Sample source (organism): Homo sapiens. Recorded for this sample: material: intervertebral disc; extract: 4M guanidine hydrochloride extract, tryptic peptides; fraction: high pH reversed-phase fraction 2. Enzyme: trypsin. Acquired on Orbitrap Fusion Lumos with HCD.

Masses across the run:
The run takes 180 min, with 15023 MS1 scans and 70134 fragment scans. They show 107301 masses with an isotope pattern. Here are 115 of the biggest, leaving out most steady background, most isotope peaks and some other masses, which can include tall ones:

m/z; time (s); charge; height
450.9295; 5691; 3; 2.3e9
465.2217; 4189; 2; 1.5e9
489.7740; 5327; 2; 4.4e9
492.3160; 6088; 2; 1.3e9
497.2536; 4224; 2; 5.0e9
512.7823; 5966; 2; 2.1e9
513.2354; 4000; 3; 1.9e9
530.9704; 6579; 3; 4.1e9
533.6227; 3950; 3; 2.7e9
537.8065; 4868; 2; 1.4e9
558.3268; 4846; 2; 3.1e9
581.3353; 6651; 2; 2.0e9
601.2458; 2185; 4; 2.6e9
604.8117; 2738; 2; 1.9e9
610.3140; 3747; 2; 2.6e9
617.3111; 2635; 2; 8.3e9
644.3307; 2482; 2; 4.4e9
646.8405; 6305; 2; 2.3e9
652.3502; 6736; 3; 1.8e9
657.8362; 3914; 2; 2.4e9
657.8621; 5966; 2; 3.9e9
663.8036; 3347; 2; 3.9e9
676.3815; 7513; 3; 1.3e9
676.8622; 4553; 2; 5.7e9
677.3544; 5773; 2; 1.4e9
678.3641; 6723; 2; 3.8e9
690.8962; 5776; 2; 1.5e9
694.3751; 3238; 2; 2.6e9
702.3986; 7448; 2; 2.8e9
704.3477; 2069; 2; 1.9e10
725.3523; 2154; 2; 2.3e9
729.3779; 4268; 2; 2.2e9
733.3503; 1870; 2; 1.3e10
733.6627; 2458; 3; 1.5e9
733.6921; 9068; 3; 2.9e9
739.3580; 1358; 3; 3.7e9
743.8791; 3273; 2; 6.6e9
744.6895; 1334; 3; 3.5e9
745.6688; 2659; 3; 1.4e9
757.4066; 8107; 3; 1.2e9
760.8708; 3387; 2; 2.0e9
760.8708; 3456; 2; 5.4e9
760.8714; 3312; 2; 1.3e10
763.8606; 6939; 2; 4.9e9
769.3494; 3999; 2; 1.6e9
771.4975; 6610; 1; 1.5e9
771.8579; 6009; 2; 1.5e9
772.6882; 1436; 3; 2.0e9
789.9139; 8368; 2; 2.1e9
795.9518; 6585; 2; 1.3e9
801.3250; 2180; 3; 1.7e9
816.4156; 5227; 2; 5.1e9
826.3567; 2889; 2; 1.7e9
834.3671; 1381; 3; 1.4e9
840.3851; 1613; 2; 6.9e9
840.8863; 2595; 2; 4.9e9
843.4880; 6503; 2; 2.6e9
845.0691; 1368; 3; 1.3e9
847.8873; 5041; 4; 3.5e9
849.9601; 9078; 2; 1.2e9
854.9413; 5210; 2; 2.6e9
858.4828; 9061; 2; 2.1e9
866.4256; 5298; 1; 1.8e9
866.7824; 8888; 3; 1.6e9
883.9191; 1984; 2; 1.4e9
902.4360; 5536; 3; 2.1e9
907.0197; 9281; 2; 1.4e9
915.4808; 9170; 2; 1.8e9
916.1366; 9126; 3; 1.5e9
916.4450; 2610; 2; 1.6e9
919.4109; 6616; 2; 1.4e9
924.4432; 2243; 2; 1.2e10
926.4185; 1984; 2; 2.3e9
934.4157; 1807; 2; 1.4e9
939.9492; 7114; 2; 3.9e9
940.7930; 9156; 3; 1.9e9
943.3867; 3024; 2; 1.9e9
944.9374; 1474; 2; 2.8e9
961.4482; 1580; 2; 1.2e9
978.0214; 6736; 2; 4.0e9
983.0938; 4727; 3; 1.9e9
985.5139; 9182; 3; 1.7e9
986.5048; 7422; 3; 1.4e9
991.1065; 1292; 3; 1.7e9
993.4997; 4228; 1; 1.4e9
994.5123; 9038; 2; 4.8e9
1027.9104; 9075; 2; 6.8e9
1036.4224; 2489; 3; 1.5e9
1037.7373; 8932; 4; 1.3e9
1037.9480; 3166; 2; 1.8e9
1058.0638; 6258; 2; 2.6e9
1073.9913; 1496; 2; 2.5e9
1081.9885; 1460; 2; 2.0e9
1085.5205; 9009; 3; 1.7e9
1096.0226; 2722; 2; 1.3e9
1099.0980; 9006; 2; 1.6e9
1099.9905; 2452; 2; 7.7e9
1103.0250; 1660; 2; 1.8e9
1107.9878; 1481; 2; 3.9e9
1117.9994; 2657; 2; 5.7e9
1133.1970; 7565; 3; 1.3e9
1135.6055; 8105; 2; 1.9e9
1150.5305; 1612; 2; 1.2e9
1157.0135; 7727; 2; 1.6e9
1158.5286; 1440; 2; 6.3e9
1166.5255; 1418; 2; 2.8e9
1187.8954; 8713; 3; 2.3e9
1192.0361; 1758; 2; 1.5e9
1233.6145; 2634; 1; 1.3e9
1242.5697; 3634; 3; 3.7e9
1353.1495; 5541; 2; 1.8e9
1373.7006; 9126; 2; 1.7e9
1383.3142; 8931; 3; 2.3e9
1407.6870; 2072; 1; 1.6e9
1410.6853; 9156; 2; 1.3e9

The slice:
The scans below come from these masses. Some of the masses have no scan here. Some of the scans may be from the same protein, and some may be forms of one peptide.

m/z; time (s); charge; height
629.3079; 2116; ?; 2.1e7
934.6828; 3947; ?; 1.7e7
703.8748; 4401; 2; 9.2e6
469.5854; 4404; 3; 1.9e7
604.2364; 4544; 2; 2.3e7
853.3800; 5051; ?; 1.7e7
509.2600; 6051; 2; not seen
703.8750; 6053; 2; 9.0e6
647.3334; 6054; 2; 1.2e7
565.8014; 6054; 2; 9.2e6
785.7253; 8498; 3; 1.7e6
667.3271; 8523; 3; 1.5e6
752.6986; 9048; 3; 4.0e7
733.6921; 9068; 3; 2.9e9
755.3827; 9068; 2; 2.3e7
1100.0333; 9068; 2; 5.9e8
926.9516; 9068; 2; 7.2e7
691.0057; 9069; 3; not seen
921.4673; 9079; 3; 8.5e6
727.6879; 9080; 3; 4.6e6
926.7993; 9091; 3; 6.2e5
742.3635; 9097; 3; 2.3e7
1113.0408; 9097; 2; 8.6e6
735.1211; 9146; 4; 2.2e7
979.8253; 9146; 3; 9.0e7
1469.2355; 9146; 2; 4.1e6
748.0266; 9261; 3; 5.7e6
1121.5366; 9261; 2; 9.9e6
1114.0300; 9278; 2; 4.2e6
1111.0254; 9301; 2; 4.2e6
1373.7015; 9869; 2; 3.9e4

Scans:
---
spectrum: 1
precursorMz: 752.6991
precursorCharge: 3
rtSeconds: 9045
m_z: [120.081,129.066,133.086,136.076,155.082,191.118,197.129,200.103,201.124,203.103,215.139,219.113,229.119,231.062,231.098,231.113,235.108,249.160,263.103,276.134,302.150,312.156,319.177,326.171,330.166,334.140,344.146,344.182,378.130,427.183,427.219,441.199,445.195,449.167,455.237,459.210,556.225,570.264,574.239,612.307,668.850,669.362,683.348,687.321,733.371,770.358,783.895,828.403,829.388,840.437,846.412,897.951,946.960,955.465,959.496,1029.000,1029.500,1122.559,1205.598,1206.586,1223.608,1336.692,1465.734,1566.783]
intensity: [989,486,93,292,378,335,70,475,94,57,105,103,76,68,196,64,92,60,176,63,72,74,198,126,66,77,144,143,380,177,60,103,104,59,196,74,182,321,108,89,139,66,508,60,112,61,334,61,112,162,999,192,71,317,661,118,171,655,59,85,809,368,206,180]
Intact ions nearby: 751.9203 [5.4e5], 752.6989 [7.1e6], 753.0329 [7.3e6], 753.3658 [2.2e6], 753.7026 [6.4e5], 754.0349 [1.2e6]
Proposed sequence: AGAFDDLTELTYLYLDH(+57.02)NK
Match probability: 0.70
Next best: none close
Source protein: Chondroadherin (CHAD, O15335), if the peptide is right
Identified fragments: y3 at 455.237, y4 at 570.264, y5 at 683.348, y6 at 846.412, y7 at 959.496, y8 at 1122.559, y9 at 1223.608, y9(2+) at 612.307, y10 at 1336.692, y10(2+) at 668.850, y11 at 1465.734, y11(2+) at 733.371, y12 at 1566.783, y12(2+) at 783.895, y13(2+) at 840.437, y14(2+) at 897.951, y15(2+) at 955.465, y16(2+) at 1029.000, b2 at 129.066, b3 at 200.103, y6-H2O at 828.403, y6-NH3 at 829.388, y9-H2O at 1205.598, y9-NH3 at 1206.586, int(AF-CO) at 191.118, int(LT-H2O) at 197.129, int(DL-CO) at 201.124, int(TE-CO) at 203.103, int(LT) at 215.139, int(AF) at 219.113, int(DL) at 229.119, int(DD) at 231.062, int(TE) at 231.098, int(FD-CO) at 235.108, int(FD) at 263.103, int(GAF) at 276.134, int(DLT-H2O) at 312.156, int(LTE-H2O) at 326.171, int(DLT) at 330.166, int(AFD) at 334.140, int(DDL) at 344.146, int(LTE) at 344.182, int(FDD) at 378.130, int(DDLT) at 445.195, int(AFDD) at 449.167, int(DLTE) at 459.210, immonium F at 120.081, immonium Y at 136.076, y16(2+) iso1 at 1029.500

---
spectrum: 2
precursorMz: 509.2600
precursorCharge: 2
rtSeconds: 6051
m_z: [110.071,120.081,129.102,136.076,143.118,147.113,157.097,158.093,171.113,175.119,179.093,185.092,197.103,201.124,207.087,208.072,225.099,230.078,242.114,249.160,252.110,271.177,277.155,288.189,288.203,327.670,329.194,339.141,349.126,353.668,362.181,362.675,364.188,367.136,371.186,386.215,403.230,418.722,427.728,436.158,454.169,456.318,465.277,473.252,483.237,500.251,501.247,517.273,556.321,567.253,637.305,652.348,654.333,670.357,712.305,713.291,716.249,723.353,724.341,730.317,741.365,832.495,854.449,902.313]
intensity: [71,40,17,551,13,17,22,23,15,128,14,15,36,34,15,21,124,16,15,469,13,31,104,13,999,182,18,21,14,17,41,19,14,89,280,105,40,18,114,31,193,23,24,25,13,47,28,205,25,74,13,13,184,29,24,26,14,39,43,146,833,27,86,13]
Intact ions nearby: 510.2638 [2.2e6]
Proposed sequence: YLSHNDIR
Match probability: 0.99
Next best: none close
Source protein: Chondroadherin (CHAD, O15335)
Identified fragments: y1 at 175.119, y2 at 288.203, y3 at 403.230, y4 at 517.273, y5 at 654.333, y5(2+) at 327.670, y6 at 741.365, y6(2+) at 371.186, y7 at 854.449, y7(2+) at 427.728, b2 at 277.155, b3 at 364.188, b4 at 501.247, b6 at 730.317, y1-NH3 at 158.093, y2-NH3 at 271.177, y5-NH3 at 637.305, y6-H2O at 723.353, y6-NH3 at 724.341, y6-H2O(2+) at 362.181, y6-NH3(2+) at 362.675, y7-H2O(2+) at 418.722, b4-H2O at 483.237, b6-H2O at 712.305, b6-NH3 at 713.291, a2 at 249.160, a4 at 473.252, p-H2O(2+) at 500.251, int(SH-CO) at 197.103, int(LS) at 201.124, int(SH-H2O) at 207.087, int(SH) at 225.099, int(ND) at 230.078, int(HN) at 252.110, int(SHN) at 339.141, int(HND) at 367.136, int(SHND) at 454.169, immonium H at 110.071, immonium Y at 136.076

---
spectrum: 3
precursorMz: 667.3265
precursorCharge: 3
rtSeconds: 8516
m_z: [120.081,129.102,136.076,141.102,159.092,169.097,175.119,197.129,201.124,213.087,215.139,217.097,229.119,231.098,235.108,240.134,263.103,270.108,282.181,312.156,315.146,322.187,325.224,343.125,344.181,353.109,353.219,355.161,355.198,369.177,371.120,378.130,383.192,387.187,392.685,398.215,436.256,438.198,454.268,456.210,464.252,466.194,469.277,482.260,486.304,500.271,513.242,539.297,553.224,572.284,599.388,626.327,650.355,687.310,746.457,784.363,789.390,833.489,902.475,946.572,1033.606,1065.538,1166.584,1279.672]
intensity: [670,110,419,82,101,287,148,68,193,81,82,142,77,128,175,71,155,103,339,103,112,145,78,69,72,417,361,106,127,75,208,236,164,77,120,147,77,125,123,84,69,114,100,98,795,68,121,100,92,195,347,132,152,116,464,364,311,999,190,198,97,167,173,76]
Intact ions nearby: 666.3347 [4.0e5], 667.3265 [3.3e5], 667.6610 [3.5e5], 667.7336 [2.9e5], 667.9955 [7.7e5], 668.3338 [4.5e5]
Proposed sequence: FDDLTELTYLYLDHNK
Match probability: 0.99
Next best: none close
Source protein: Chondroadherin (CHAD, O15335)
Identified fragments: y3 at 398.215, y4 at 513.242, y5 at 626.327, y6 at 789.390, y7 at 902.475, y8 at 1065.538, y9 at 1166.584, y10 at 1279.672, b2 at 263.103, b3 at 378.130, y1-H2O at 129.102, a2 at 235.108, int(LTE) at 344.181, immonium F at 120.081, immonium Y at 136.076

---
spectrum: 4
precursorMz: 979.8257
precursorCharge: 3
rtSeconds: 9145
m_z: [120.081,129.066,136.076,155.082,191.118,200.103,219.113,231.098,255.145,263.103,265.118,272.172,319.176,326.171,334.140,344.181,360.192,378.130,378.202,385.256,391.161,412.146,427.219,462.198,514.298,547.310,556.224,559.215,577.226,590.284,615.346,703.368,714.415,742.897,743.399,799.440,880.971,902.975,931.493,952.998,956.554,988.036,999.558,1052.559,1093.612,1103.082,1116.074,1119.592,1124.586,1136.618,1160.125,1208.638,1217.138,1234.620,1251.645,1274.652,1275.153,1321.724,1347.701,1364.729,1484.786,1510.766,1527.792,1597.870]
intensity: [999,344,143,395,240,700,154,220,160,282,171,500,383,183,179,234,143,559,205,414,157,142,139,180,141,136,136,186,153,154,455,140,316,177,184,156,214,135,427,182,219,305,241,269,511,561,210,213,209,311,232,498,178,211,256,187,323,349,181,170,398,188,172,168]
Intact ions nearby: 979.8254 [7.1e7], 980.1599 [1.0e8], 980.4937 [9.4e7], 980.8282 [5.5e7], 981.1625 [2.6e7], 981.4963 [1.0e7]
Proposed sequence: unknown

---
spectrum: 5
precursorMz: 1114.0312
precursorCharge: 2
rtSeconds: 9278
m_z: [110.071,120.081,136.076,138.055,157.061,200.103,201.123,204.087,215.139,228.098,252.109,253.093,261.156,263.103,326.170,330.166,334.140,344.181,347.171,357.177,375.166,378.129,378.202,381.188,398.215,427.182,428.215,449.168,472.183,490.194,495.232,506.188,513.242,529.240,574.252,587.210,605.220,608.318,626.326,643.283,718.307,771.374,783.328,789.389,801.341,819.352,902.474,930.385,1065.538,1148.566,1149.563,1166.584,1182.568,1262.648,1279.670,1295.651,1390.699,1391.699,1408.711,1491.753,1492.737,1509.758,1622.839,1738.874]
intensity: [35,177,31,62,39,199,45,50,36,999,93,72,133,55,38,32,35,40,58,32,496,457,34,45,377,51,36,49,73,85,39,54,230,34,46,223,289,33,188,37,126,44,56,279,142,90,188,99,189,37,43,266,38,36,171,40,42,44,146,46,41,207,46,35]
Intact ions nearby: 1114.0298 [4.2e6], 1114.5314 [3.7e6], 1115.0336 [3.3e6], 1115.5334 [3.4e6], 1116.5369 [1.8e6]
Relative to scan 3, this peptide measures about 227.09 Da heavier. Recurring here: scan 3's y3, y4, y5, y6, y7, y8, y9 and y10. Moved by the same mass: scan 3's b2 to 490.194 (b5 here), b3 to 605.220 (b6 here).
Proposed sequence: (+27.99)-AGAFDDLTELTYLYLDHNK
Match probability: 0.90
Next best: none close
Source protein: Chondroadherin (CHAD, O15335)
Identified fragments: y2 at 261.156, y3 at 398.215, y4 at 513.242, y5 at 626.326, y6 at 789.389, y7 at 902.474, y8 at 1065.538, y9 at 1166.584, y10 at 1279.670, y11 at 1408.711, y12 at 1509.758, y13 at 1622.839, b2 at 157.061, b3 at 228.098, b4 at 375.166, b5 at 490.194, b6 at 605.220, b7 at 718.307, b8 at 819.352, y3-NH3 at 381.188, y4-H2O at 495.232, y5-H2O at 608.318, y6-H2O at 771.374, y9-H2O at 1148.566, y9-NH3 at 1149.563, y10-NH3 at 1262.648, y11-H2O at 1390.699, y12-H2O at 1491.753, y12-NH3 at 1492.737, b5-H2O at 472.183, b6-H2O at 587.210, b8-H2O at 801.341, b9-H2O at 930.385, a3 at 200.103, a4 at 347.171, int(LT) at 215.139, int(HN) at 252.109, int(DH) at 253.093, int(FD) at 263.103, int(LTE-H2O) at 326.170, int(DLT) at 330.166, int(AFD) at 334.140, int(LTE) at 344.181, int(FDD) at 378.129, int(LTY) at 378.202, int(AFDD) at 449.168, int(YLDH) at 529.240, immonium H at 110.071, immonium F at 120.081, immonium Y at 136.076, y11-H2O iso1 at 1391.699

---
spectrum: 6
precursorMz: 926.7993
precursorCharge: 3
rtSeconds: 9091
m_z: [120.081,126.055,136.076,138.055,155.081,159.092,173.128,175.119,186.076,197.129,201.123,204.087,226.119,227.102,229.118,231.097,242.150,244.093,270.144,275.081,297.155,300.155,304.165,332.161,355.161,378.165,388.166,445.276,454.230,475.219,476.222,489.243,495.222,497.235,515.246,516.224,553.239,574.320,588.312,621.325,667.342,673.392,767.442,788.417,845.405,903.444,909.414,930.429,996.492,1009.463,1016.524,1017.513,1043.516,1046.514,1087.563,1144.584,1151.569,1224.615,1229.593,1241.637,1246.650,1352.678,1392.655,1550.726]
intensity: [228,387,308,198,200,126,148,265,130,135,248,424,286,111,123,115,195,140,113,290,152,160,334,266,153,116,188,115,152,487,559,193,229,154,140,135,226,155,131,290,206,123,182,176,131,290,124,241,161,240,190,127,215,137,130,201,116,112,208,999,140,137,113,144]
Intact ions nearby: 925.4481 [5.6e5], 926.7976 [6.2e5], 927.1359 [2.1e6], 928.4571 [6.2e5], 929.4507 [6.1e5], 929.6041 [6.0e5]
Proposed sequence: W(+31.99)LYLSENALSSLQPGALDDVENLAK
Match probability: 0.90
Next best: none close
Source protein: Chondroadherin (CHAD, O15335)
Identified fragments: y4 at 445.276, y5 at 574.320, y6 at 673.392, y7 at 788.417, y8 at 903.444, y9 at 1016.524, y10 at 1087.563, y11 at 1144.584, y12 at 1241.637, y12(2+) at 621.325, b2 at 332.161, b3 at 495.222, b8 at 1009.463, y2-NH3 at 201.123, y12-NH3 at 1224.615, y13-NH3 at 1352.678, a2 at 304.165, int(PGA) at 226.119, int(GAL) at 242.150, int(ALD) at 300.155, int(PGALD) at 454.230, immonium Y at 136.076, immonium W at 159.092

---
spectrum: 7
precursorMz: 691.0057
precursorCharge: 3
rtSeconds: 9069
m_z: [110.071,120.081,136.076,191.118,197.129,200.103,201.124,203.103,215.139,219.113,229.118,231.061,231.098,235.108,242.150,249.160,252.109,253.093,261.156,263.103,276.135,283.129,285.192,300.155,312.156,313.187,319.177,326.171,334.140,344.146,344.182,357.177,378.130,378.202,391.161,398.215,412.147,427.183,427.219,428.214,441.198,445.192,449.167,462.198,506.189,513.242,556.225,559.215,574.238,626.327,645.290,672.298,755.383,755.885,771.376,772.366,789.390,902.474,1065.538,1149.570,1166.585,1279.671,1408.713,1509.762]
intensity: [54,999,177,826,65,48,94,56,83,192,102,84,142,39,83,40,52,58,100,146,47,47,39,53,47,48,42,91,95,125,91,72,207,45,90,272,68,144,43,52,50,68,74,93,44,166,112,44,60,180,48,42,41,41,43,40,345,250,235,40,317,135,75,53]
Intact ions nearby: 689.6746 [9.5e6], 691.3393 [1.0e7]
Compared with scan 3, the neutral mass is about 71.04 Da heavier. The peaks in common include scan 3's y3, y4, y5, y6, y7, y8, y9 and y10. Moved by the same mass: scan 3's b2 to 334.140 (b3 here), b3 to 449.167 (b4 here).
Proposed sequence: AFDDLTELTYLYLDHNK
Match probability: 0.99
Next best: none close
Source protein: Chondroadherin (CHAD, O15335)
Identified fragments: y2 at 261.156, y3 at 398.215, y4 at 513.242, y5 at 626.327, y6 at 789.390, y7 at 902.474, y8 at 1065.538, y9 at 1166.585, y10 at 1279.671, y11 at 1408.713, y12 at 1509.762, y12(2+) at 755.383, b2 at 219.113, b3 at 334.140, b4 at 449.167, y6-H2O at 771.376, y6-NH3 at 772.366, b6-H2O at 645.290, a2 at 191.118, int(LT-H2O) at 197.129, int(DL-CO) at 201.124, int(TE-CO) at 203.103, int(LT) at 215.139, int(DL) at 229.118, int(DD) at 231.061, int(TE) at 231.098, int(FD-CO) at 235.108, int(HN) at 252.109, int(DH) at 253.093, int(FD) at 263.103, int(LTE-H2O) at 326.171, int(DDL) at 344.146, int(LTE) at 344.182, int(FDD) at 378.130, int(LTY) at 378.202, int(DDLT) at 445.192, immonium H at 110.071, immonium F at 120.081, immonium Y at 136.076, y12(2+) iso1 at 755.885

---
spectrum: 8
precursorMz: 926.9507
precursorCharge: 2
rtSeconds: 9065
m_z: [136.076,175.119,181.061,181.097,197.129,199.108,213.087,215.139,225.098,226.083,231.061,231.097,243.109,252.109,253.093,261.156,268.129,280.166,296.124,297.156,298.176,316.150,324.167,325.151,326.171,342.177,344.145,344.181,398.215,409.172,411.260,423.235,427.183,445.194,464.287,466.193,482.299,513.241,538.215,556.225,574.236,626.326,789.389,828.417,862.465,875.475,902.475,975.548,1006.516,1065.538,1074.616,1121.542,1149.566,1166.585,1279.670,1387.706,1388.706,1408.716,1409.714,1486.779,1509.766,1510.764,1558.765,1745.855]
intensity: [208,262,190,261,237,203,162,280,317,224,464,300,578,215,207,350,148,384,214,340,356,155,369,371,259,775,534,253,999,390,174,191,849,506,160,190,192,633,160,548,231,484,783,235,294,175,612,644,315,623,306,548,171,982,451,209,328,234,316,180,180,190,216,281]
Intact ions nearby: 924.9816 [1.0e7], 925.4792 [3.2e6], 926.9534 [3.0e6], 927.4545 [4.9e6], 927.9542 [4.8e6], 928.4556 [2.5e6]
Compared with scan 3, the neutral mass is about 147.07 Da lighter. Shared peaks include that scan's y3, y4, y5, y6, y7, y8, y9 and y10. Moved by the same mass: scan 3's b3 to 231.061 (b2 here).
Proposed sequence: DDLTELTYLYLDHNK
Match probability: 0.99
Next best: none close
Source protein: Chondroadherin (CHAD, O15335)
Identified fragments: y2 at 261.156, y3 at 398.215, y4 at 513.241, y5 at 626.326, y6 at 789.389, y7 at 902.475, y8 at 1065.538, y9 at 1166.585, y10 at 1279.670, y11 at 1408.716, y12 at 1509.766, b2 at 231.061, b3 at 344.145, b4 at 445.194, b5 at 574.236, y9-NH3 at 1149.566, b4-H2O at 427.183, b5-H2O at 556.225, a3 at 316.150, int(LT-H2O) at 197.129, int(TE-H2O) at 213.087, int(LT) at 215.139, int(DH-CO) at 225.098, int(TE) at 231.097, int(HN) at 252.109, int(DH) at 253.093, int(LTE-H2O) at 326.171, int(LTE) at 344.181, immonium Y at 136.076, y11 iso1 at 1409.714, y12 iso1 at 1510.764

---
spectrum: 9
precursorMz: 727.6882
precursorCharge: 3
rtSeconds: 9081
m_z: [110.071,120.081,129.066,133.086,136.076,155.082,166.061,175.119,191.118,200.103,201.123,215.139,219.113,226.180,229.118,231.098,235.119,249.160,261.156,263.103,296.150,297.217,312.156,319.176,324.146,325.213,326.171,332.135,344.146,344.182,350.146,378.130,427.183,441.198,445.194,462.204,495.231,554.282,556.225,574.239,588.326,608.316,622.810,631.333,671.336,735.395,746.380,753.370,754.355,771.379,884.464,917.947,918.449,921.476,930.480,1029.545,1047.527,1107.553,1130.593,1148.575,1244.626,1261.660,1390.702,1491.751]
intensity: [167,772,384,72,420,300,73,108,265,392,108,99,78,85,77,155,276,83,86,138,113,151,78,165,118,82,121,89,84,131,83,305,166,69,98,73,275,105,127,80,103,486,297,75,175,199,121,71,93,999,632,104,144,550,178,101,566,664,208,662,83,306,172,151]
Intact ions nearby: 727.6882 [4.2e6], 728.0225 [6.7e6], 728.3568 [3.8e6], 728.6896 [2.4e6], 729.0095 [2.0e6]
Proposed sequence: AGAFDDLTELTYLYLD(-18.01)HNK
Match probability: 0.85
Next best: none close
Source protein: Chondroadherin (CHAD, O15335)
Identified fragments: y2 at 261.156, y4 at 495.231, y5 at 608.316, y6 at 771.379, y7 at 884.464, y8 at 1047.527, y9 at 1148.575, y10 at 1261.660, y10(2+) at 631.333, y11 at 1390.702, y12 at 1491.751, y12(2+) at 746.380, y15(2+) at 917.947, b2 at 129.066, b3 at 200.103, b5 at 462.204, y5-NH3(2+) at 296.150, y6-H2O at 753.370, y6-NH3 at 754.355, y10-NH3 at 1244.626, int(AF-CO) at 191.118, int(DL-CO) at 201.123, int(LT) at 215.139, int(AF) at 219.113, int(DL) at 229.118, int(TE) at 231.098, int(FD) at 263.103, int(LTE-H2O) at 326.171, int(DDL) at 344.146, int(LTE) at 344.182, int(FDD) at 378.130, int(DDLT) at 445.194, immonium H at 110.071, immonium F at 120.081, immonium Y at 136.076, y15(2+) iso1 at 918.449

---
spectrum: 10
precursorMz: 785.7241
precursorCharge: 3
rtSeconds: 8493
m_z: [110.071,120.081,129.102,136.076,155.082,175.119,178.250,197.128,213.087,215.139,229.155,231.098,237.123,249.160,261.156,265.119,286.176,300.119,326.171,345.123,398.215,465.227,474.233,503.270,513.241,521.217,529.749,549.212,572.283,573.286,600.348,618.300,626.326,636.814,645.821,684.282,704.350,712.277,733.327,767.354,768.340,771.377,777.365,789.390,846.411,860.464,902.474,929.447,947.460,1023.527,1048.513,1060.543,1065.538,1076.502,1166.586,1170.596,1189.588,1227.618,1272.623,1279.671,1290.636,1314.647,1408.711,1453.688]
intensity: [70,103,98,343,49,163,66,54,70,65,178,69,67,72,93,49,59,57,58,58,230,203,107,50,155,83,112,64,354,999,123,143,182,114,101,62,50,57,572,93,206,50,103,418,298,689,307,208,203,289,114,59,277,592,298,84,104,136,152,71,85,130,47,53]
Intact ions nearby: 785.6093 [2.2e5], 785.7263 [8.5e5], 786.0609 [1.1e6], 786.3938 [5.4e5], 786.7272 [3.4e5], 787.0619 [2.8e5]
Against scan 7, this peptide measures about 284.16 Da heavier. Recurring here: scan 7's y4, y5, y6, y7, y8, y9, y10 and y11. Shifted by that mass: that scan's b2 to 503.270 (b5 here), b3 to 618.300 (b6 here), b4 to 733.327 (b7 here).
Proposed sequence: RAGAFDDLTELTYLYLDHNK
Match probability: 0.99
Next best: none close
Source protein: Chondroadherin (CHAD, O15335)
Identified fragments: y2 at 261.156, y3 at 398.215, y4 at 513.241, y5 at 626.326, y6 at 789.390, y7 at 902.474, y8 at 1065.538, y9 at 1166.586, y10 at 1279.671, y11 at 1408.711, b5 at 503.270, b6 at 618.300, b7 at 733.327, b8 at 846.411, b9 at 947.460, b9(2+) at 474.233, b10 at 1076.502, b11 at 1189.588, b12 at 1290.636, b12(2+) at 645.821, b13 at 1453.688, y1-H2O at 129.102, y6-H2O at 771.377, y8-NH3 at 1048.513, b9-H2O at 929.447, b9-H2O(2+) at 465.227, b10-H2O(2+) at 529.749, b12-H2O at 1272.623, b12-H2O(2+) at 636.814, int(LT-H2O) at 197.128, int(TE-H2O) at 213.087, int(LT) at 215.139, int(TE) at 231.098, int(TY-CO) at 237.123, int(TY) at 265.119, immonium H at 110.071, immonium F at 120.081, immonium Y at 136.076

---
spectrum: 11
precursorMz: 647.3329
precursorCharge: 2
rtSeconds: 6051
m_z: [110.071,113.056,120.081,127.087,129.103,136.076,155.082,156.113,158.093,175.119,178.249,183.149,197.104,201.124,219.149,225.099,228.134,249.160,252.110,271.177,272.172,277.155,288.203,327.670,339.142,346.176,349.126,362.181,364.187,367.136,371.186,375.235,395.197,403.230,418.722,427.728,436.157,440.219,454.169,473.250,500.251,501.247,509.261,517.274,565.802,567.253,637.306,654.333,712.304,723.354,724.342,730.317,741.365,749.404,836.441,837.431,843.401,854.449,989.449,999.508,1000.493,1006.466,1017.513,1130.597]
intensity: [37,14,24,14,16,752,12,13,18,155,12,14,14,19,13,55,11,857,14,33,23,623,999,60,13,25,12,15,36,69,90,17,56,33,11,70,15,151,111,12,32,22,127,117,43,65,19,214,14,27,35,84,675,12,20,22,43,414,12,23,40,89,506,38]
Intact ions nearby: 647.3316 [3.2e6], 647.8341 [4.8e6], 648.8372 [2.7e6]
Against scan 2, the neutral mass is about 276.15 Da heavier. The peaks in common include scan 2's y3, y4, y5, y5(2+), y6, y6(2+), y7 and y7(2+). Shifted by that mass: that scan's b6 to 1006.466 (b8 here).
Proposed sequence: YLYLSHNDIR
Match probability: 0.99
Next best: none close
Source protein: Chondroadherin (CHAD, O15335)
Identified fragments: y1 at 175.119, y2 at 288.203, y3 at 403.230, y4 at 517.274, y5 at 654.333, y5(2+) at 327.670, y6 at 741.365, y6(2+) at 371.186, y7 at 854.449, y7(2+) at 427.728, y8 at 1017.513, y8(2+) at 509.261, y9 at 1130.597, y9(2+) at 565.802, b2 at 277.155, b3 at 440.219, b8 at 1006.466, y1-NH3 at 158.093, y2-NH3 at 271.177, y4-NH3 at 500.251, y5-NH3 at 637.306, y6-H2O at 723.354, y6-NH3 at 724.342, y6-H2O(2+) at 362.181, y7-H2O at 836.441, y7-H2O(2+) at 418.722, y8-H2O at 999.508, y8-NH3 at 1000.493, a2 at 249.160, int(SH-CO) at 197.104, int(LS) at 201.124, int(SH) at 225.099, int(HN) at 252.110, int(SHN) at 339.142, int(YLS-H2O) at 346.176, int(YLS) at 364.187, int(HND) at 367.136, int(SHND) at 454.169, int(YLSH) at 501.247, immonium H at 110.071, immonium Y at 136.076

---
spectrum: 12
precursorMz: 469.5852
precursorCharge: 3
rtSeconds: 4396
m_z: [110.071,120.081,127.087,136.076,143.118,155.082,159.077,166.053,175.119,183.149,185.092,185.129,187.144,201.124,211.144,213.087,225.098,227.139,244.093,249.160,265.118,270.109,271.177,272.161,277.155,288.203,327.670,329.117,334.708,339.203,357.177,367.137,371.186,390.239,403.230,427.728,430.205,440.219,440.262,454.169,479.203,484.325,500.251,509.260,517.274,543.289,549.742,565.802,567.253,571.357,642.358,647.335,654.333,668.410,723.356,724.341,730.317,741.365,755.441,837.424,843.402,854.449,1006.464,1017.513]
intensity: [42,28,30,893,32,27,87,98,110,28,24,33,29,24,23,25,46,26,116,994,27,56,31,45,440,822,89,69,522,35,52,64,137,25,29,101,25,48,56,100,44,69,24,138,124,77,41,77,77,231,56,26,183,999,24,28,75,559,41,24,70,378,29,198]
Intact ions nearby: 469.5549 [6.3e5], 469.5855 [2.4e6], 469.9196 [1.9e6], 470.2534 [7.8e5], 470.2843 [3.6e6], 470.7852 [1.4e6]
Against scan 11, the neutral mass is about 113.08 Da heavier. Shared peaks include scan 11's y5(2+), y6, y6(2+), y7, y7(2+), y8, y8(2+) and y9(2+). Moved by the same mass: that scan's b2 to 390.239 (b3 here).
Proposed sequence: IYLYLSHNDIR
Match probability: 0.99
Next best: none close
Source protein: Chondroadherin (CHAD, O15335)
Identified fragments: y1 at 175.119, y2 at 288.203, y3 at 403.230, y4 at 517.274, y5 at 654.333, y5(2+) at 327.670, y6 at 741.365, y6(2+) at 371.186, y7 at 854.449, y7(2+) at 427.728, y8 at 1017.513, y8(2+) at 509.260, y9(2+) at 565.802, y10(2+) at 647.335, b2 at 277.155, b3 at 390.239, y2-NH3 at 271.177, y4-NH3 at 500.251, y6-H2O at 723.356, y6-NH3 at 724.341, y7-NH3 at 837.424, a2 at 249.160, int(LS) at 201.124, int(SH) at 225.098, int(HND) at 367.137, int(YLY) at 440.219, int(SHND) at 454.169, immonium H at 110.071, immonium Y at 136.076

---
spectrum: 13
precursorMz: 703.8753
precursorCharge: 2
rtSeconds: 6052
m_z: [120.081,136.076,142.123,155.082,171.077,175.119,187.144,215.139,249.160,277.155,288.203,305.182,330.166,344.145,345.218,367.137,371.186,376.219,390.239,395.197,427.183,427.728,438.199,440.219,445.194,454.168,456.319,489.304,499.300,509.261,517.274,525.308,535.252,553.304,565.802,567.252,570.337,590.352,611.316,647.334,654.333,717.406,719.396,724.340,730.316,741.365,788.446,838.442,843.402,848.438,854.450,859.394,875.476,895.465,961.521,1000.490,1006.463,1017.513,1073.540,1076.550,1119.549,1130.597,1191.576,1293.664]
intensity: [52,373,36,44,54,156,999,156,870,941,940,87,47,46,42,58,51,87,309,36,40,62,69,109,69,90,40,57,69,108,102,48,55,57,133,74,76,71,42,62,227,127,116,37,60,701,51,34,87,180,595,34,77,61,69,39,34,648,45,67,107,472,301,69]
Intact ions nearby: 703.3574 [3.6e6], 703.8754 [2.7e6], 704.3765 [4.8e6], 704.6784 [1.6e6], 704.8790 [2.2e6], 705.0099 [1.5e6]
The same neutral mass as scan 12, at another charge, but 28 min later. Shared peaks include scan 12's y6, y6(2+), y7, y7(2+), y8, y8(2+), y9(2+) and y10(2+).
Proposed sequence: IYLYLSHNDIR
Match probability: 0.99
Next best: none close
Source protein: Chondroadherin (CHAD, O15335)
Identified fragments: y1 at 175.119, y2 at 288.203, y4 at 517.274, y5 at 654.333, y6 at 741.365, y6(2+) at 371.186, y7 at 854.450, y7(2+) at 427.728, y8 at 1017.513, y8(2+) at 509.261, y9 at 1130.597, y9(2+) at 565.802, y10 at 1293.664, y10(2+) at 647.334, b2 at 277.155, b3 at 390.239, b4 at 553.304, b9 at 1119.549, y6-NH3 at 724.340, y8-NH3 at 1000.490, a2 at 249.160, a4 at 525.308, int(HND) at 367.137, int(YLY) at 440.219, int(SHND) at 454.168, immonium Y at 136.076

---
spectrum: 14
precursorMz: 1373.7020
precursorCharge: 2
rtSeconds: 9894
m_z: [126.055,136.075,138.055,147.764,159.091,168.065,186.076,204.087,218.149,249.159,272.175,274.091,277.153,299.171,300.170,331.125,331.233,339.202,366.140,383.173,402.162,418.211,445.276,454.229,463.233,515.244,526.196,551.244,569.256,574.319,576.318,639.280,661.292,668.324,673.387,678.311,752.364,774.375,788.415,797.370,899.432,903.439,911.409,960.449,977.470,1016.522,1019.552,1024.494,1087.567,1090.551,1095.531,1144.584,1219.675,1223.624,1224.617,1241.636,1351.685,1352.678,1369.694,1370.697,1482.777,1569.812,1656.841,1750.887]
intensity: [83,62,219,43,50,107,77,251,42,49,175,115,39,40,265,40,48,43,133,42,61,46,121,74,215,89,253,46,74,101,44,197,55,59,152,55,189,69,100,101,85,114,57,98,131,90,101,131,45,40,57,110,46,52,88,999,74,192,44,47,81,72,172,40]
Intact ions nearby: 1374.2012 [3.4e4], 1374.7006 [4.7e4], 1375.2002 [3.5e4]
Compared with scan 6, this peptide measures about 31.99 Da lighter. Recurring here: scan 6's y5, y6, y7, y8, y9, y10, y11 and y12. Moved by the same mass: that scan's b2 to 300.170, b3 to 463.233, b8 to 977.470.
Proposed sequence: WLYLSENALSSLQPGALDDVENLAK
Match probability: 0.99
Next best: none close
Source protein: Chondroadherin (CHAD, O15335)
Identified fragments: y2 at 218.149, y3 at 331.233, y4 at 445.276, y5 at 574.319, y6 at 673.387, y7 at 788.415, y8 at 903.439, y9 at 1016.522, y10 at 1087.567, y11 at 1144.584, y12 at 1241.636, y13 at 1369.694, y14 at 1482.777, y15 at 1569.812, y16 at 1656.841, b2 at 300.170, b3 at 463.233, b4 at 576.318, b8 at 977.470, b9 at 1090.551, y12-H2O at 1223.624, y12-NH3 at 1224.617, y13-H2O at 1351.685, y13-NH3 at 1352.678, b6-H2O at 774.375, b8-NH3 at 960.449, a2 at 272.175, int(LY-CO) at 249.159, int(LY) at 277.153, int(NAL) at 299.171, int(SEN) at 331.125, int(LQP) at 339.202, int(SENA) at 402.162, int(PGALD) at 454.229, int(PGALDD) at 569.256, immonium Y at 136.075, immonium W at 159.091, y13 iso1 at 1370.697

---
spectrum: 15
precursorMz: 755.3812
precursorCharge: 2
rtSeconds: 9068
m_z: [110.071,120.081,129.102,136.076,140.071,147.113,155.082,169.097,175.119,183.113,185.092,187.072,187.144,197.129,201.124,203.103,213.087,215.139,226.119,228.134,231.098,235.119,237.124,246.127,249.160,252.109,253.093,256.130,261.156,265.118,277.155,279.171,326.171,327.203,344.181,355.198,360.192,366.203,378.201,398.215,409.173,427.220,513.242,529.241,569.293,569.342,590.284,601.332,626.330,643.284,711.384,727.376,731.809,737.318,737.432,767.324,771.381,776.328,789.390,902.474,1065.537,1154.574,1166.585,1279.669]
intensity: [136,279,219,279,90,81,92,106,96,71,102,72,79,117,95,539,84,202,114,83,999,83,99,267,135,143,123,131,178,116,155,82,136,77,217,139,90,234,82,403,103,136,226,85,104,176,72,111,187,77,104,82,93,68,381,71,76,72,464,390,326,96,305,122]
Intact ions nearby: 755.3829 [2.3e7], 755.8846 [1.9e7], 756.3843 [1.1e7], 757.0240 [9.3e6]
Relative to scan 8, the neutral mass is about 343.14 Da lighter. The two peak together, so the shorter may have broken off the longer in the ion source. Recurring here: scan 8's y3, y4, y5, y6, y7, y8, y9 and y10. Shifted by that mass: that scan's b5 to 231.098 (b2 here).
Proposed sequence: TELTYLYLDHNK
Match probability: 0.99
Next best: none close
Source protein: Chondroadherin (CHAD, O15335)
Identified fragments: y1 at 147.113, y2 at 261.156, y3 at 398.215, y4 at 513.242, y5 at 626.330, y6 at 789.390, y7 at 902.474, y8 at 1065.537, y9 at 1166.585, y10 at 1279.669, b2 at 231.098, b3 at 344.181, y1-H2O at 129.102, y6-H2O at 771.381, b2-H2O at 213.087, b3-H2O at 326.171, b4-H2O at 427.220, b5-H2O at 590.284, a2 at 203.103, int(LT-CO) at 187.144, int(LT-H2O) at 197.129, int(LT) at 215.139, int(TY-CO) at 237.124, int(YL-CO) at 249.160, int(HN) at 252.109, int(DH) at 253.093, int(TY) at 265.118, int(YL) at 277.155, int(LTY-H2O) at 360.192, int(LTY) at 378.201, int(YLDH) at 529.241, immonium H at 110.071, immonium Y at 136.076

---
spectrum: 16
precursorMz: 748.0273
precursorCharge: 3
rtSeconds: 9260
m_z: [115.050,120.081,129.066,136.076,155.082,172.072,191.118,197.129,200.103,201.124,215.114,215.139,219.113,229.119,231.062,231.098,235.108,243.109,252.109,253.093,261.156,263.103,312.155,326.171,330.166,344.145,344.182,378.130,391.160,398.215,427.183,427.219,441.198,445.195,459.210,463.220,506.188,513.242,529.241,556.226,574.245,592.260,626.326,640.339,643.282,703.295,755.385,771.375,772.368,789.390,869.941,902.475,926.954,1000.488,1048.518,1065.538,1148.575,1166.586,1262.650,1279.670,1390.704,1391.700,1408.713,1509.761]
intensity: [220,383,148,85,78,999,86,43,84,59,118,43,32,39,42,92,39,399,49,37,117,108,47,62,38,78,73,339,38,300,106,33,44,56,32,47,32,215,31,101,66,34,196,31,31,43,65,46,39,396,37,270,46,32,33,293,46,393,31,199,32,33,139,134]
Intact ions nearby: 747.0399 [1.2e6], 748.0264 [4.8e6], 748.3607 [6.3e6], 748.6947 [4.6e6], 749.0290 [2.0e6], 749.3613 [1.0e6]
Against scan 5, the neutral mass is about 15.01 Da heavier. Recurring here: that scan's y5, y6, y7, y8, y9, y10, y11 and y12. Shifted by that mass: scan 5's b2 to 172.072, b3 to 243.109.
Proposed sequence: (+43.01)-AGAFDDLTELTYLYLDHNK
Match probability: 0.85
Next best: none close
Source protein: Chondroadherin (CHAD, O15335)
Identified fragments: y2 at 261.156, y3 at 398.215, y4 at 513.242, y5 at 626.326, y6 at 789.390, y7 at 902.475, y8 at 1065.538, y9 at 1166.586, y10 at 1279.670, y10(2+) at 640.339, y11 at 1408.713, y12 at 1509.761, y12(2+) at 755.385, y15(2+) at 926.954, y16(2+) at 1000.488, b1 at 115.050, b2 at 172.072, b3 at 243.109, y6-H2O at 771.375, y6-NH3 at 772.368, y8-NH3 at 1048.518, y9-H2O at 1148.575, y10-NH3 at 1262.650, y11-H2O at 1390.704, a3 at 215.114, int(GA) at 129.066, int(AF-CO) at 191.118, int(LT-H2O) at 197.129, int(DL-CO) at 201.124, int(LT) at 215.139, int(AF) at 219.113, int(DL) at 229.119, int(DD) at 231.062, int(TE) at 231.098, int(FD-CO) at 235.108, int(HN) at 252.109, int(DH) at 253.093, int(FD) at 263.103, int(DLT-H2O) at 312.155, int(LTE-H2O) at 326.171, int(DLT) at 330.166, int(DDL) at 344.145, int(LTE) at 344.182, int(FDD) at 378.130, int(GAFD) at 391.160, int(DDLT) at 445.195, int(DLTE) at 459.210, int(YLDH) at 529.241, immonium F at 120.081, immonium Y at 136.076, y11-H2O iso1 at 1391.700

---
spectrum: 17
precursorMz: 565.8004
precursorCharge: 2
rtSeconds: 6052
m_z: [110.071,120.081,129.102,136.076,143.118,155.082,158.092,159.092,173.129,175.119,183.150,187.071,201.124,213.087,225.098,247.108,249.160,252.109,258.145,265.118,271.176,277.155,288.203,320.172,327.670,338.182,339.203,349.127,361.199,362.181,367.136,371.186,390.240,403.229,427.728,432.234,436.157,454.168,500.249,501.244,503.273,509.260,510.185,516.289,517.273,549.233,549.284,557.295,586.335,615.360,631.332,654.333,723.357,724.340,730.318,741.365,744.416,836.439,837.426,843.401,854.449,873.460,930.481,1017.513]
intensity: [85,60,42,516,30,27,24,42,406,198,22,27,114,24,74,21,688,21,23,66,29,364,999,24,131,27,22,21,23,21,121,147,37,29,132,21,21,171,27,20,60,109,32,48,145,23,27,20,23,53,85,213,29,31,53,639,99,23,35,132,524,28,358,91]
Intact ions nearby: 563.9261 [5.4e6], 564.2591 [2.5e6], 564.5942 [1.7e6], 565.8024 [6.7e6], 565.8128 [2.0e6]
Against scan 2, the neutral mass is about 113.08 Da heavier. Shared peaks include that scan's y3, y4, y5, y5(2+), y6, y6(2+), y7 and y7(2+). Moved by the same mass: scan 2's b2 to 390.240 (b3 here), b6 to 843.401 (b7 here).
Proposed sequence: LYLSHNDIR
Match probability: 0.99
Next best: none close
Source protein: Chondroadherin (CHAD, O15335)
Identified fragments: y1 at 175.119, y2 at 288.203, y3 at 403.229, y4 at 517.273, y5 at 654.333, y5(2+) at 327.670, y6 at 741.365, y6(2+) at 371.186, y7 at 854.449, y7(2+) at 427.728, y8 at 1017.513, y8(2+) at 509.260, b2 at 277.155, b3 at 390.240, b7 at 843.401, y1-NH3 at 158.092, y2-NH3 at 271.176, y4-NH3 at 500.249, y6-H2O at 723.357, y6-NH3 at 724.340, y6-H2O(2+) at 362.181, y7-H2O at 836.439, y7-NH3 at 837.426, a2 at 249.160, int(LS-CO) at 173.129, int(LS) at 201.124, int(SH) at 225.098, int(HN) at 252.109, int(LSH-H2O) at 320.172, int(LSH) at 338.182, int(HND) at 367.136, int(SHND) at 454.168, int(YLSH) at 501.244, immonium H at 110.071, immonium Y at 136.076

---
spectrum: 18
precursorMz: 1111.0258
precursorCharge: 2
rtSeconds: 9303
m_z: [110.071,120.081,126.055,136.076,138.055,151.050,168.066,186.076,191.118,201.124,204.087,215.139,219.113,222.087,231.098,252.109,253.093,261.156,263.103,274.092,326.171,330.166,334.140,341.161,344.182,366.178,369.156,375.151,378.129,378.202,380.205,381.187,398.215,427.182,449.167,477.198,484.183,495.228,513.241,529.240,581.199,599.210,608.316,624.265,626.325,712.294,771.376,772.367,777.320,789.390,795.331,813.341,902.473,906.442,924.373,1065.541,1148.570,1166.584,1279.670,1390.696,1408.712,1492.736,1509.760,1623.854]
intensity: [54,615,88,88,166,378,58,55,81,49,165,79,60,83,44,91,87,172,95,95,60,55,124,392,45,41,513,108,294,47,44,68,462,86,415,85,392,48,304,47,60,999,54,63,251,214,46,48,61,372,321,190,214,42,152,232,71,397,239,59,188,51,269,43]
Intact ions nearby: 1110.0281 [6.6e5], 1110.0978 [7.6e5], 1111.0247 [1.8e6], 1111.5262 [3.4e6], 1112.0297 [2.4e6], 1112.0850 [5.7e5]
Proposed sequence: no peptide assigned

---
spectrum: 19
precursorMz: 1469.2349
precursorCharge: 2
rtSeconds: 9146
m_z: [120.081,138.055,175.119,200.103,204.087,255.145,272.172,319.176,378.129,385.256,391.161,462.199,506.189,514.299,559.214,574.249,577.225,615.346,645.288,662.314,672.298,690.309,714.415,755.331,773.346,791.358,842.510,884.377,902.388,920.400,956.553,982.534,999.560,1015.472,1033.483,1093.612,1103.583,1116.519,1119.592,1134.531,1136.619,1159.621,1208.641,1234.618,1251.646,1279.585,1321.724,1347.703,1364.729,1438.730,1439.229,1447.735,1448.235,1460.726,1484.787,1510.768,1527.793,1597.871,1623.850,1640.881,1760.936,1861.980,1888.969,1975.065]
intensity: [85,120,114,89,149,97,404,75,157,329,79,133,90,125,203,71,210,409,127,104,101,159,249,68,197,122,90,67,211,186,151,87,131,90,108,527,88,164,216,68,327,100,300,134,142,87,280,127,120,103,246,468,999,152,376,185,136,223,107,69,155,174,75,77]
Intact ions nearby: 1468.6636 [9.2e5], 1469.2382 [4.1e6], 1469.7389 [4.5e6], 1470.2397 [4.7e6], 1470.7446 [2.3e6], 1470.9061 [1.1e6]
Relative to scan 9, the neutral mass is about 756.41 Da heavier. Shared peaks include that scan's b3 and b5. Moved by the same mass: scan 9's y4 to 1251.646 (y10 here), y5 to 1364.729 (y11 here), y6 to 1527.793 (y12 here), y7 to 1640.881 (y13 here).
Proposed sequence: AGAFDDLTELTYLYLDHNK(+43.01)VTELPR
Match probability: 0.90
Next best: none close
Source protein: Chondroadherin (CHAD, O15335)
Identified fragments: y1 at 175.119, y2 at 272.172, y3 at 385.256, y4 at 514.299, y5 at 615.346, y6 at 714.415, y8 at 999.560, y9 at 1136.619, y10 at 1251.646, y11 at 1364.729, y12 at 1527.793, y13 at 1640.881, b3 at 200.103, b5 at 462.199, b6 at 577.225, b7 at 690.309, b8 at 791.358, b9 at 920.400, b10 at 1033.483, b11 at 1134.531, y2-NH3 at 255.145, y8-NH3 at 982.534, y9-NH3 at 1119.592, y10-NH3 at 1234.618, y11-NH3 at 1347.703, y12-NH3 at 1510.768, y13-NH3 at 1623.850, b6-H2O at 559.214, b7-H2O at 672.298, b8-H2O at 773.346, b9-H2O at 902.388, b10-H2O at 1015.472, b11-H2O at 1116.519, b12-H2O at 1279.585, a7 at 662.314, p-NH3(2+) at 1460.726, int(FDD) at 378.129, int(GAFD) at 391.161, immonium F at 120.081

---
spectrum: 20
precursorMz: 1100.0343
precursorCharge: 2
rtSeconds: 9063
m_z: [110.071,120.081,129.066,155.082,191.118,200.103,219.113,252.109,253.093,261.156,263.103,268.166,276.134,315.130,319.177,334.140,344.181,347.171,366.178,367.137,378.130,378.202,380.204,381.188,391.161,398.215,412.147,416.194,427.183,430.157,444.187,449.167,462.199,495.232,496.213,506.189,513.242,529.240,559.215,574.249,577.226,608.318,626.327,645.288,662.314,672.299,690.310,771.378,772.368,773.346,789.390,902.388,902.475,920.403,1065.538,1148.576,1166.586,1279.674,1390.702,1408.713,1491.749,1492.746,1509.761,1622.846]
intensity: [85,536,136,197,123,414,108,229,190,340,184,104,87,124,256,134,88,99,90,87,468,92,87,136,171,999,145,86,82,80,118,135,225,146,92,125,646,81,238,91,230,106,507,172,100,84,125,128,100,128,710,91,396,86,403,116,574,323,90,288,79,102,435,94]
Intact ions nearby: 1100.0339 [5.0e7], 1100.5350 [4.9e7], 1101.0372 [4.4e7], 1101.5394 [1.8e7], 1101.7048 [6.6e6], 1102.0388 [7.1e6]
Relative to scan 9, this peptide measures about 18.01 Da heavier. Recurring here: scan 9's b2, b3, b5 and y2. Shifted by that mass: scan 9's y4 to 513.242, y5 to 626.327, y6 to 789.390, y7 to 902.475, y8 to 1065.538.
Proposed sequence: AGAFDDLTELTYLYLDHNK
Match probability: 0.99
Next best: none close
Source protein: Chondroadherin (CHAD, O15335)
Identified fragments: y2 at 261.156, y3 at 398.215, y4 at 513.242, y5 at 626.327, y6 at 789.390, y7 at 902.475, y8 at 1065.538, y9 at 1166.586, y10 at 1279.674, y11 at 1408.713, y12 at 1509.761, y13 at 1622.846, b2 at 129.066, b3 at 200.103, b4 at 347.171, b5 at 462.199, b6 at 577.226, b7 at 690.310, b9 at 920.403, y3-H2O at 380.204, y3-NH3 at 381.188, y4-H2O at 495.232, y4-NH3 at 496.213, y5-H2O at 608.318, y6-H2O at 771.378, y6-NH3 at 772.368, y9-H2O at 1148.576, y11-H2O at 1390.702, y12-H2O at 1491.749, y12-NH3 at 1492.746, b5-H2O at 444.187, b6-H2O at 559.215, b7-H2O at 672.299, b8-H2O at 773.346, b9-H2O at 902.388, a4 at 319.177, a7 at 662.314, int(AF-CO) at 191.118, int(AF) at 219.113, int(HN) at 252.109, int(DH) at 253.093, int(FD) at 263.103, int(GAF) at 276.134, int(AFD) at 334.140, int(LTE) at 344.181, int(LDH) at 366.178, int(DHN) at 367.137, int(FDD) at 378.130, int(LTY) at 378.202, int(GAFD) at 391.161, int(AFDD) at 449.167, int(YLDH) at 529.240, immonium H at 110.071, immonium F at 120.081

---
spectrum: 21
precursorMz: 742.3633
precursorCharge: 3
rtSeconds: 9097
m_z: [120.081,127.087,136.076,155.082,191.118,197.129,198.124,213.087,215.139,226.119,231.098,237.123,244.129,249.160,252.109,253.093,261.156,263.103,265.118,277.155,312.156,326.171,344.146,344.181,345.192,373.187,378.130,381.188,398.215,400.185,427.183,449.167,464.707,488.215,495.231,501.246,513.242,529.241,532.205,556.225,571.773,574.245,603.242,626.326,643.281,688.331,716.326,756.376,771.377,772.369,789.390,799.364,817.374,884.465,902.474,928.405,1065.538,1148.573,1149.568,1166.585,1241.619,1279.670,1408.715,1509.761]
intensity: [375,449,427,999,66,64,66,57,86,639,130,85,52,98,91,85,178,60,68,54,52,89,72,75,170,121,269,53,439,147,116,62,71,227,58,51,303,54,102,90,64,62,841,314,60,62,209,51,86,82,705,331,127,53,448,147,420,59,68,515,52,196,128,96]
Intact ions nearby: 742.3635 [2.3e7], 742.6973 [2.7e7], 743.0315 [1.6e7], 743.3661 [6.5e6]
Relative to scan 20, the neutral mass is about 26.01 Da heavier. The peaks in common include scan 20's y5, y6, y7, y8, y9, y10, y11 and y12. Moved by the same mass: scan 20's b2 to 155.082, b3 to 226.119, b4 to 373.187, b5 to 488.215, b6 to 603.242.
Proposed sequence: (+26.02)-AGAFDDLTELTYLYLDHNK
Match probability: 0.90
Next best: none close
Source protein: Chondroadherin (CHAD, O15335)
Identified fragments: y2 at 261.156, y3 at 398.215, y4 at 513.242, y5 at 626.326, y6 at 789.390, y7 at 902.474, y8 at 1065.538, y9 at 1166.585, y10 at 1279.670, y11 at 1408.715, y12 at 1509.761, b2 at 155.082, b3 at 226.119, b4 at 373.187, b5 at 488.215, b6 at 603.242, b7 at 716.326, b8 at 817.374, y2-NH3 at 244.129, y3-NH3 at 381.188, y4-H2O at 495.231, y6-H2O at 771.377, y6-NH3 at 772.369, y7-H2O at 884.465, y9-H2O at 1148.573, y9-NH3 at 1149.568, b8-H2O at 799.364, b9-H2O at 928.405, a2 at 127.087, a3 at 198.124, a4 at 345.192, a7 at 688.331, int(LT-H2O) at 197.129, int(TE-H2O) at 213.087, int(LT) at 215.139, int(TE) at 231.098, int(TY-CO) at 237.123, int(YL-CO) at 249.160, int(HN) at 252.109, int(DH) at 253.093, int(FD) at 263.103, int(TY) at 265.118, int(YL) at 277.155, int(LTE-H2O) at 326.171, int(DDL) at 344.146, int(LTE) at 344.181, int(FDD) at 378.130, int(AFDD) at 449.167, int(YLDH) at 529.241, immonium F at 120.081, immonium Y at 136.076

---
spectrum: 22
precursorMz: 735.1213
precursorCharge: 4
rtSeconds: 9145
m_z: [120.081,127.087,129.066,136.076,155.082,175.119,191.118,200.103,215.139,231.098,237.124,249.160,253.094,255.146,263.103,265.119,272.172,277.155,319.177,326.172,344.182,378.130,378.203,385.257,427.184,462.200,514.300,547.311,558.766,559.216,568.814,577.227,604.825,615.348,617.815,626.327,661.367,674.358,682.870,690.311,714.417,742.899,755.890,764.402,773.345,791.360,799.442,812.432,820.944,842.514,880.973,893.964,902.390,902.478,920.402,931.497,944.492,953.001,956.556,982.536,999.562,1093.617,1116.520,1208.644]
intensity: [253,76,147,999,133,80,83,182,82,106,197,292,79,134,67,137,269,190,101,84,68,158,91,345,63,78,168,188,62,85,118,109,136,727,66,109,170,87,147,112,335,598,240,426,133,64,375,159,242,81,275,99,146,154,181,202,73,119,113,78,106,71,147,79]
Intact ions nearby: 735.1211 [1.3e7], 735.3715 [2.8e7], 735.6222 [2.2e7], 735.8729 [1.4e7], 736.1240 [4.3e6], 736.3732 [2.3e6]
Same neutral mass and time as scan 19, whose b8, b9, y2, y3, y4, y5, y6 and y8 are here too. So it is probably the same peptide, though this scan can't settle it alone.
Proposed sequence: no confident match

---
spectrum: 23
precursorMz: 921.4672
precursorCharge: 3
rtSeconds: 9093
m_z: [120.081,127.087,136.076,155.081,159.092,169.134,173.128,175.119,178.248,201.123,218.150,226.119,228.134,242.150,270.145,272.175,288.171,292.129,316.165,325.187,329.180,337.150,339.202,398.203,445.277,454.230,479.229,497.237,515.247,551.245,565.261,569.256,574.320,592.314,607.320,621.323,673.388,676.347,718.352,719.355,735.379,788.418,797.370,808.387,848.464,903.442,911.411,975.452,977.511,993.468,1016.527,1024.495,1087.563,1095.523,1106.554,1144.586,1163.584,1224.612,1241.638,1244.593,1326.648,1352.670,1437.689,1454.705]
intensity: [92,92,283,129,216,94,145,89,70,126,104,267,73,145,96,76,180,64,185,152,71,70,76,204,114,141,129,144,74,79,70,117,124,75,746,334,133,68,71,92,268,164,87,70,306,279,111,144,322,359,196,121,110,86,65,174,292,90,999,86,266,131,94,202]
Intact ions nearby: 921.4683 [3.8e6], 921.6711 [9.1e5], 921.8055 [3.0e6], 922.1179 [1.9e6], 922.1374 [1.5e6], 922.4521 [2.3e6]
Against scan 14, the neutral mass is about 15.99 Da heavier. Shared peaks include that scan's y5, y6, y7, y8, y9, y10, y11 and y12. Moved by the same mass: that scan's b2 to 316.165, b3 to 479.229, b4 to 592.314, b8 to 993.468, b9 to 1106.554.
Proposed sequence: W(+15.99)LYLSENALSSLQPGALDDVENLAK
Match probability: 0.75
Next best: none close
Source protein: Chondroadherin (CHAD, O15335), if the peptide is right
Identified fragments: y2 at 218.150, y4 at 445.277, y5 at 574.320, y6 at 673.388, y7 at 788.418, y8 at 903.442, y9 at 1016.527, y10 at 1087.563, y11 at 1144.586, y12 at 1241.638, y12(2+) at 621.323, b2 at 316.165, b3 at 479.229, b4 at 592.314, b6 at 808.387, b8 at 993.468, b9 at 1106.554, y2-NH3 at 201.123, y12-NH3 at 1224.612, y13-NH3 at 1352.670, y13-H2O(2+) at 676.347, b8-H2O at 975.452, a2 at 288.171, int(PG-CO) at 127.087, int(PG) at 155.081, int(QP) at 226.119, int(NL) at 228.134, int(LQ) at 242.150, int(SLQ) at 329.180, int(LQP) at 339.202, int(PGALD) at 454.230, int(PGALDD) at 569.256, immonium Y at 136.076, immonium W at 159.092

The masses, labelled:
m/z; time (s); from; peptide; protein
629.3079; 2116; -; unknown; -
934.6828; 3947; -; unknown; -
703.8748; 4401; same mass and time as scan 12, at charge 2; IYLYLSHNDIR; CHAD
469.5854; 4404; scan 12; IYLYLSHNDIR; CHAD
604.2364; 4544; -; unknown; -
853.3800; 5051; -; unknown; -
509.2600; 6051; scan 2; YLSHNDIR; CHAD
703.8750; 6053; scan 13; IYLYLSHNDIR; CHAD
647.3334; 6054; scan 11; YLYLSHNDIR; CHAD
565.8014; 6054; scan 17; LYLSHNDIR; CHAD
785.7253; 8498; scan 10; RAGAFDDLTELTYLYLDHNK; CHAD
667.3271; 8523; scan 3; FDDLTELTYLYLDHNK; CHAD
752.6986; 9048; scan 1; AGAFDDLTELTYLYLDH(+57.02)NK (uncertain); CHAD, if the peptide is right
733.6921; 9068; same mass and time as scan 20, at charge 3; AGAFDDLTELTYLYLDHNK; CHAD
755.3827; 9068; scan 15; TELTYLYLDHNK; CHAD
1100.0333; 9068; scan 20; AGAFDDLTELTYLYLDHNK; CHAD
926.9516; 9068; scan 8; DDLTELTYLYLDHNK; CHAD
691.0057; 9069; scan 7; AFDDLTELTYLYLDHNK; CHAD
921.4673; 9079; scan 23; W(+15.99)LYLSENALSSLQPGALDDVENLAK (uncertain); CHAD, if the peptide is right
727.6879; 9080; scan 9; AGAFDDLTELTYLYLD(-18.01)HNK; CHAD
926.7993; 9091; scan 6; W(+31.99)LYLSENALSSLQPGALDDVENLAK; CHAD
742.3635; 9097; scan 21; (+26.02)-AGAFDDLTELTYLYLDHNK; CHAD
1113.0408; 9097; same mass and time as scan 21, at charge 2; (+26.02)-AGAFDDLTELTYLYLDHNK; CHAD
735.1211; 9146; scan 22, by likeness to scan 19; AGAFDDLTELTYLYLDHNK(+43.01)VTELPR; CHAD
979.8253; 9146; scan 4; unknown; -
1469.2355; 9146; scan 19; AGAFDDLTELTYLYLDHNK(+43.01)VTELPR; CHAD
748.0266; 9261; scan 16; (+43.01)-AGAFDDLTELTYLYLDHNK; CHAD
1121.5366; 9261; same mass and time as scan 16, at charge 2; (+43.01)-AGAFDDLTELTYLYLDHNK; CHAD
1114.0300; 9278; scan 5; (+27.99)-AGAFDDLTELTYLYLDHNK; CHAD
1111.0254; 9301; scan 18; unknown; -
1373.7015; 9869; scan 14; WLYLSENALSSLQPGALDDVENLAK; CHAD

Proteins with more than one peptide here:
- Scans 2, 3, 5, 6, 7, 8, 9, 10, 11, 12, 13, 14, 15, 16, 17, 19, 20 and 21: 12 peptides of Chondroadherin (CHAD, O15335). These scans cover residues 102-112, 115-140 and 175-199 of its 359 residues. Scans 1 and 23 may belong here too.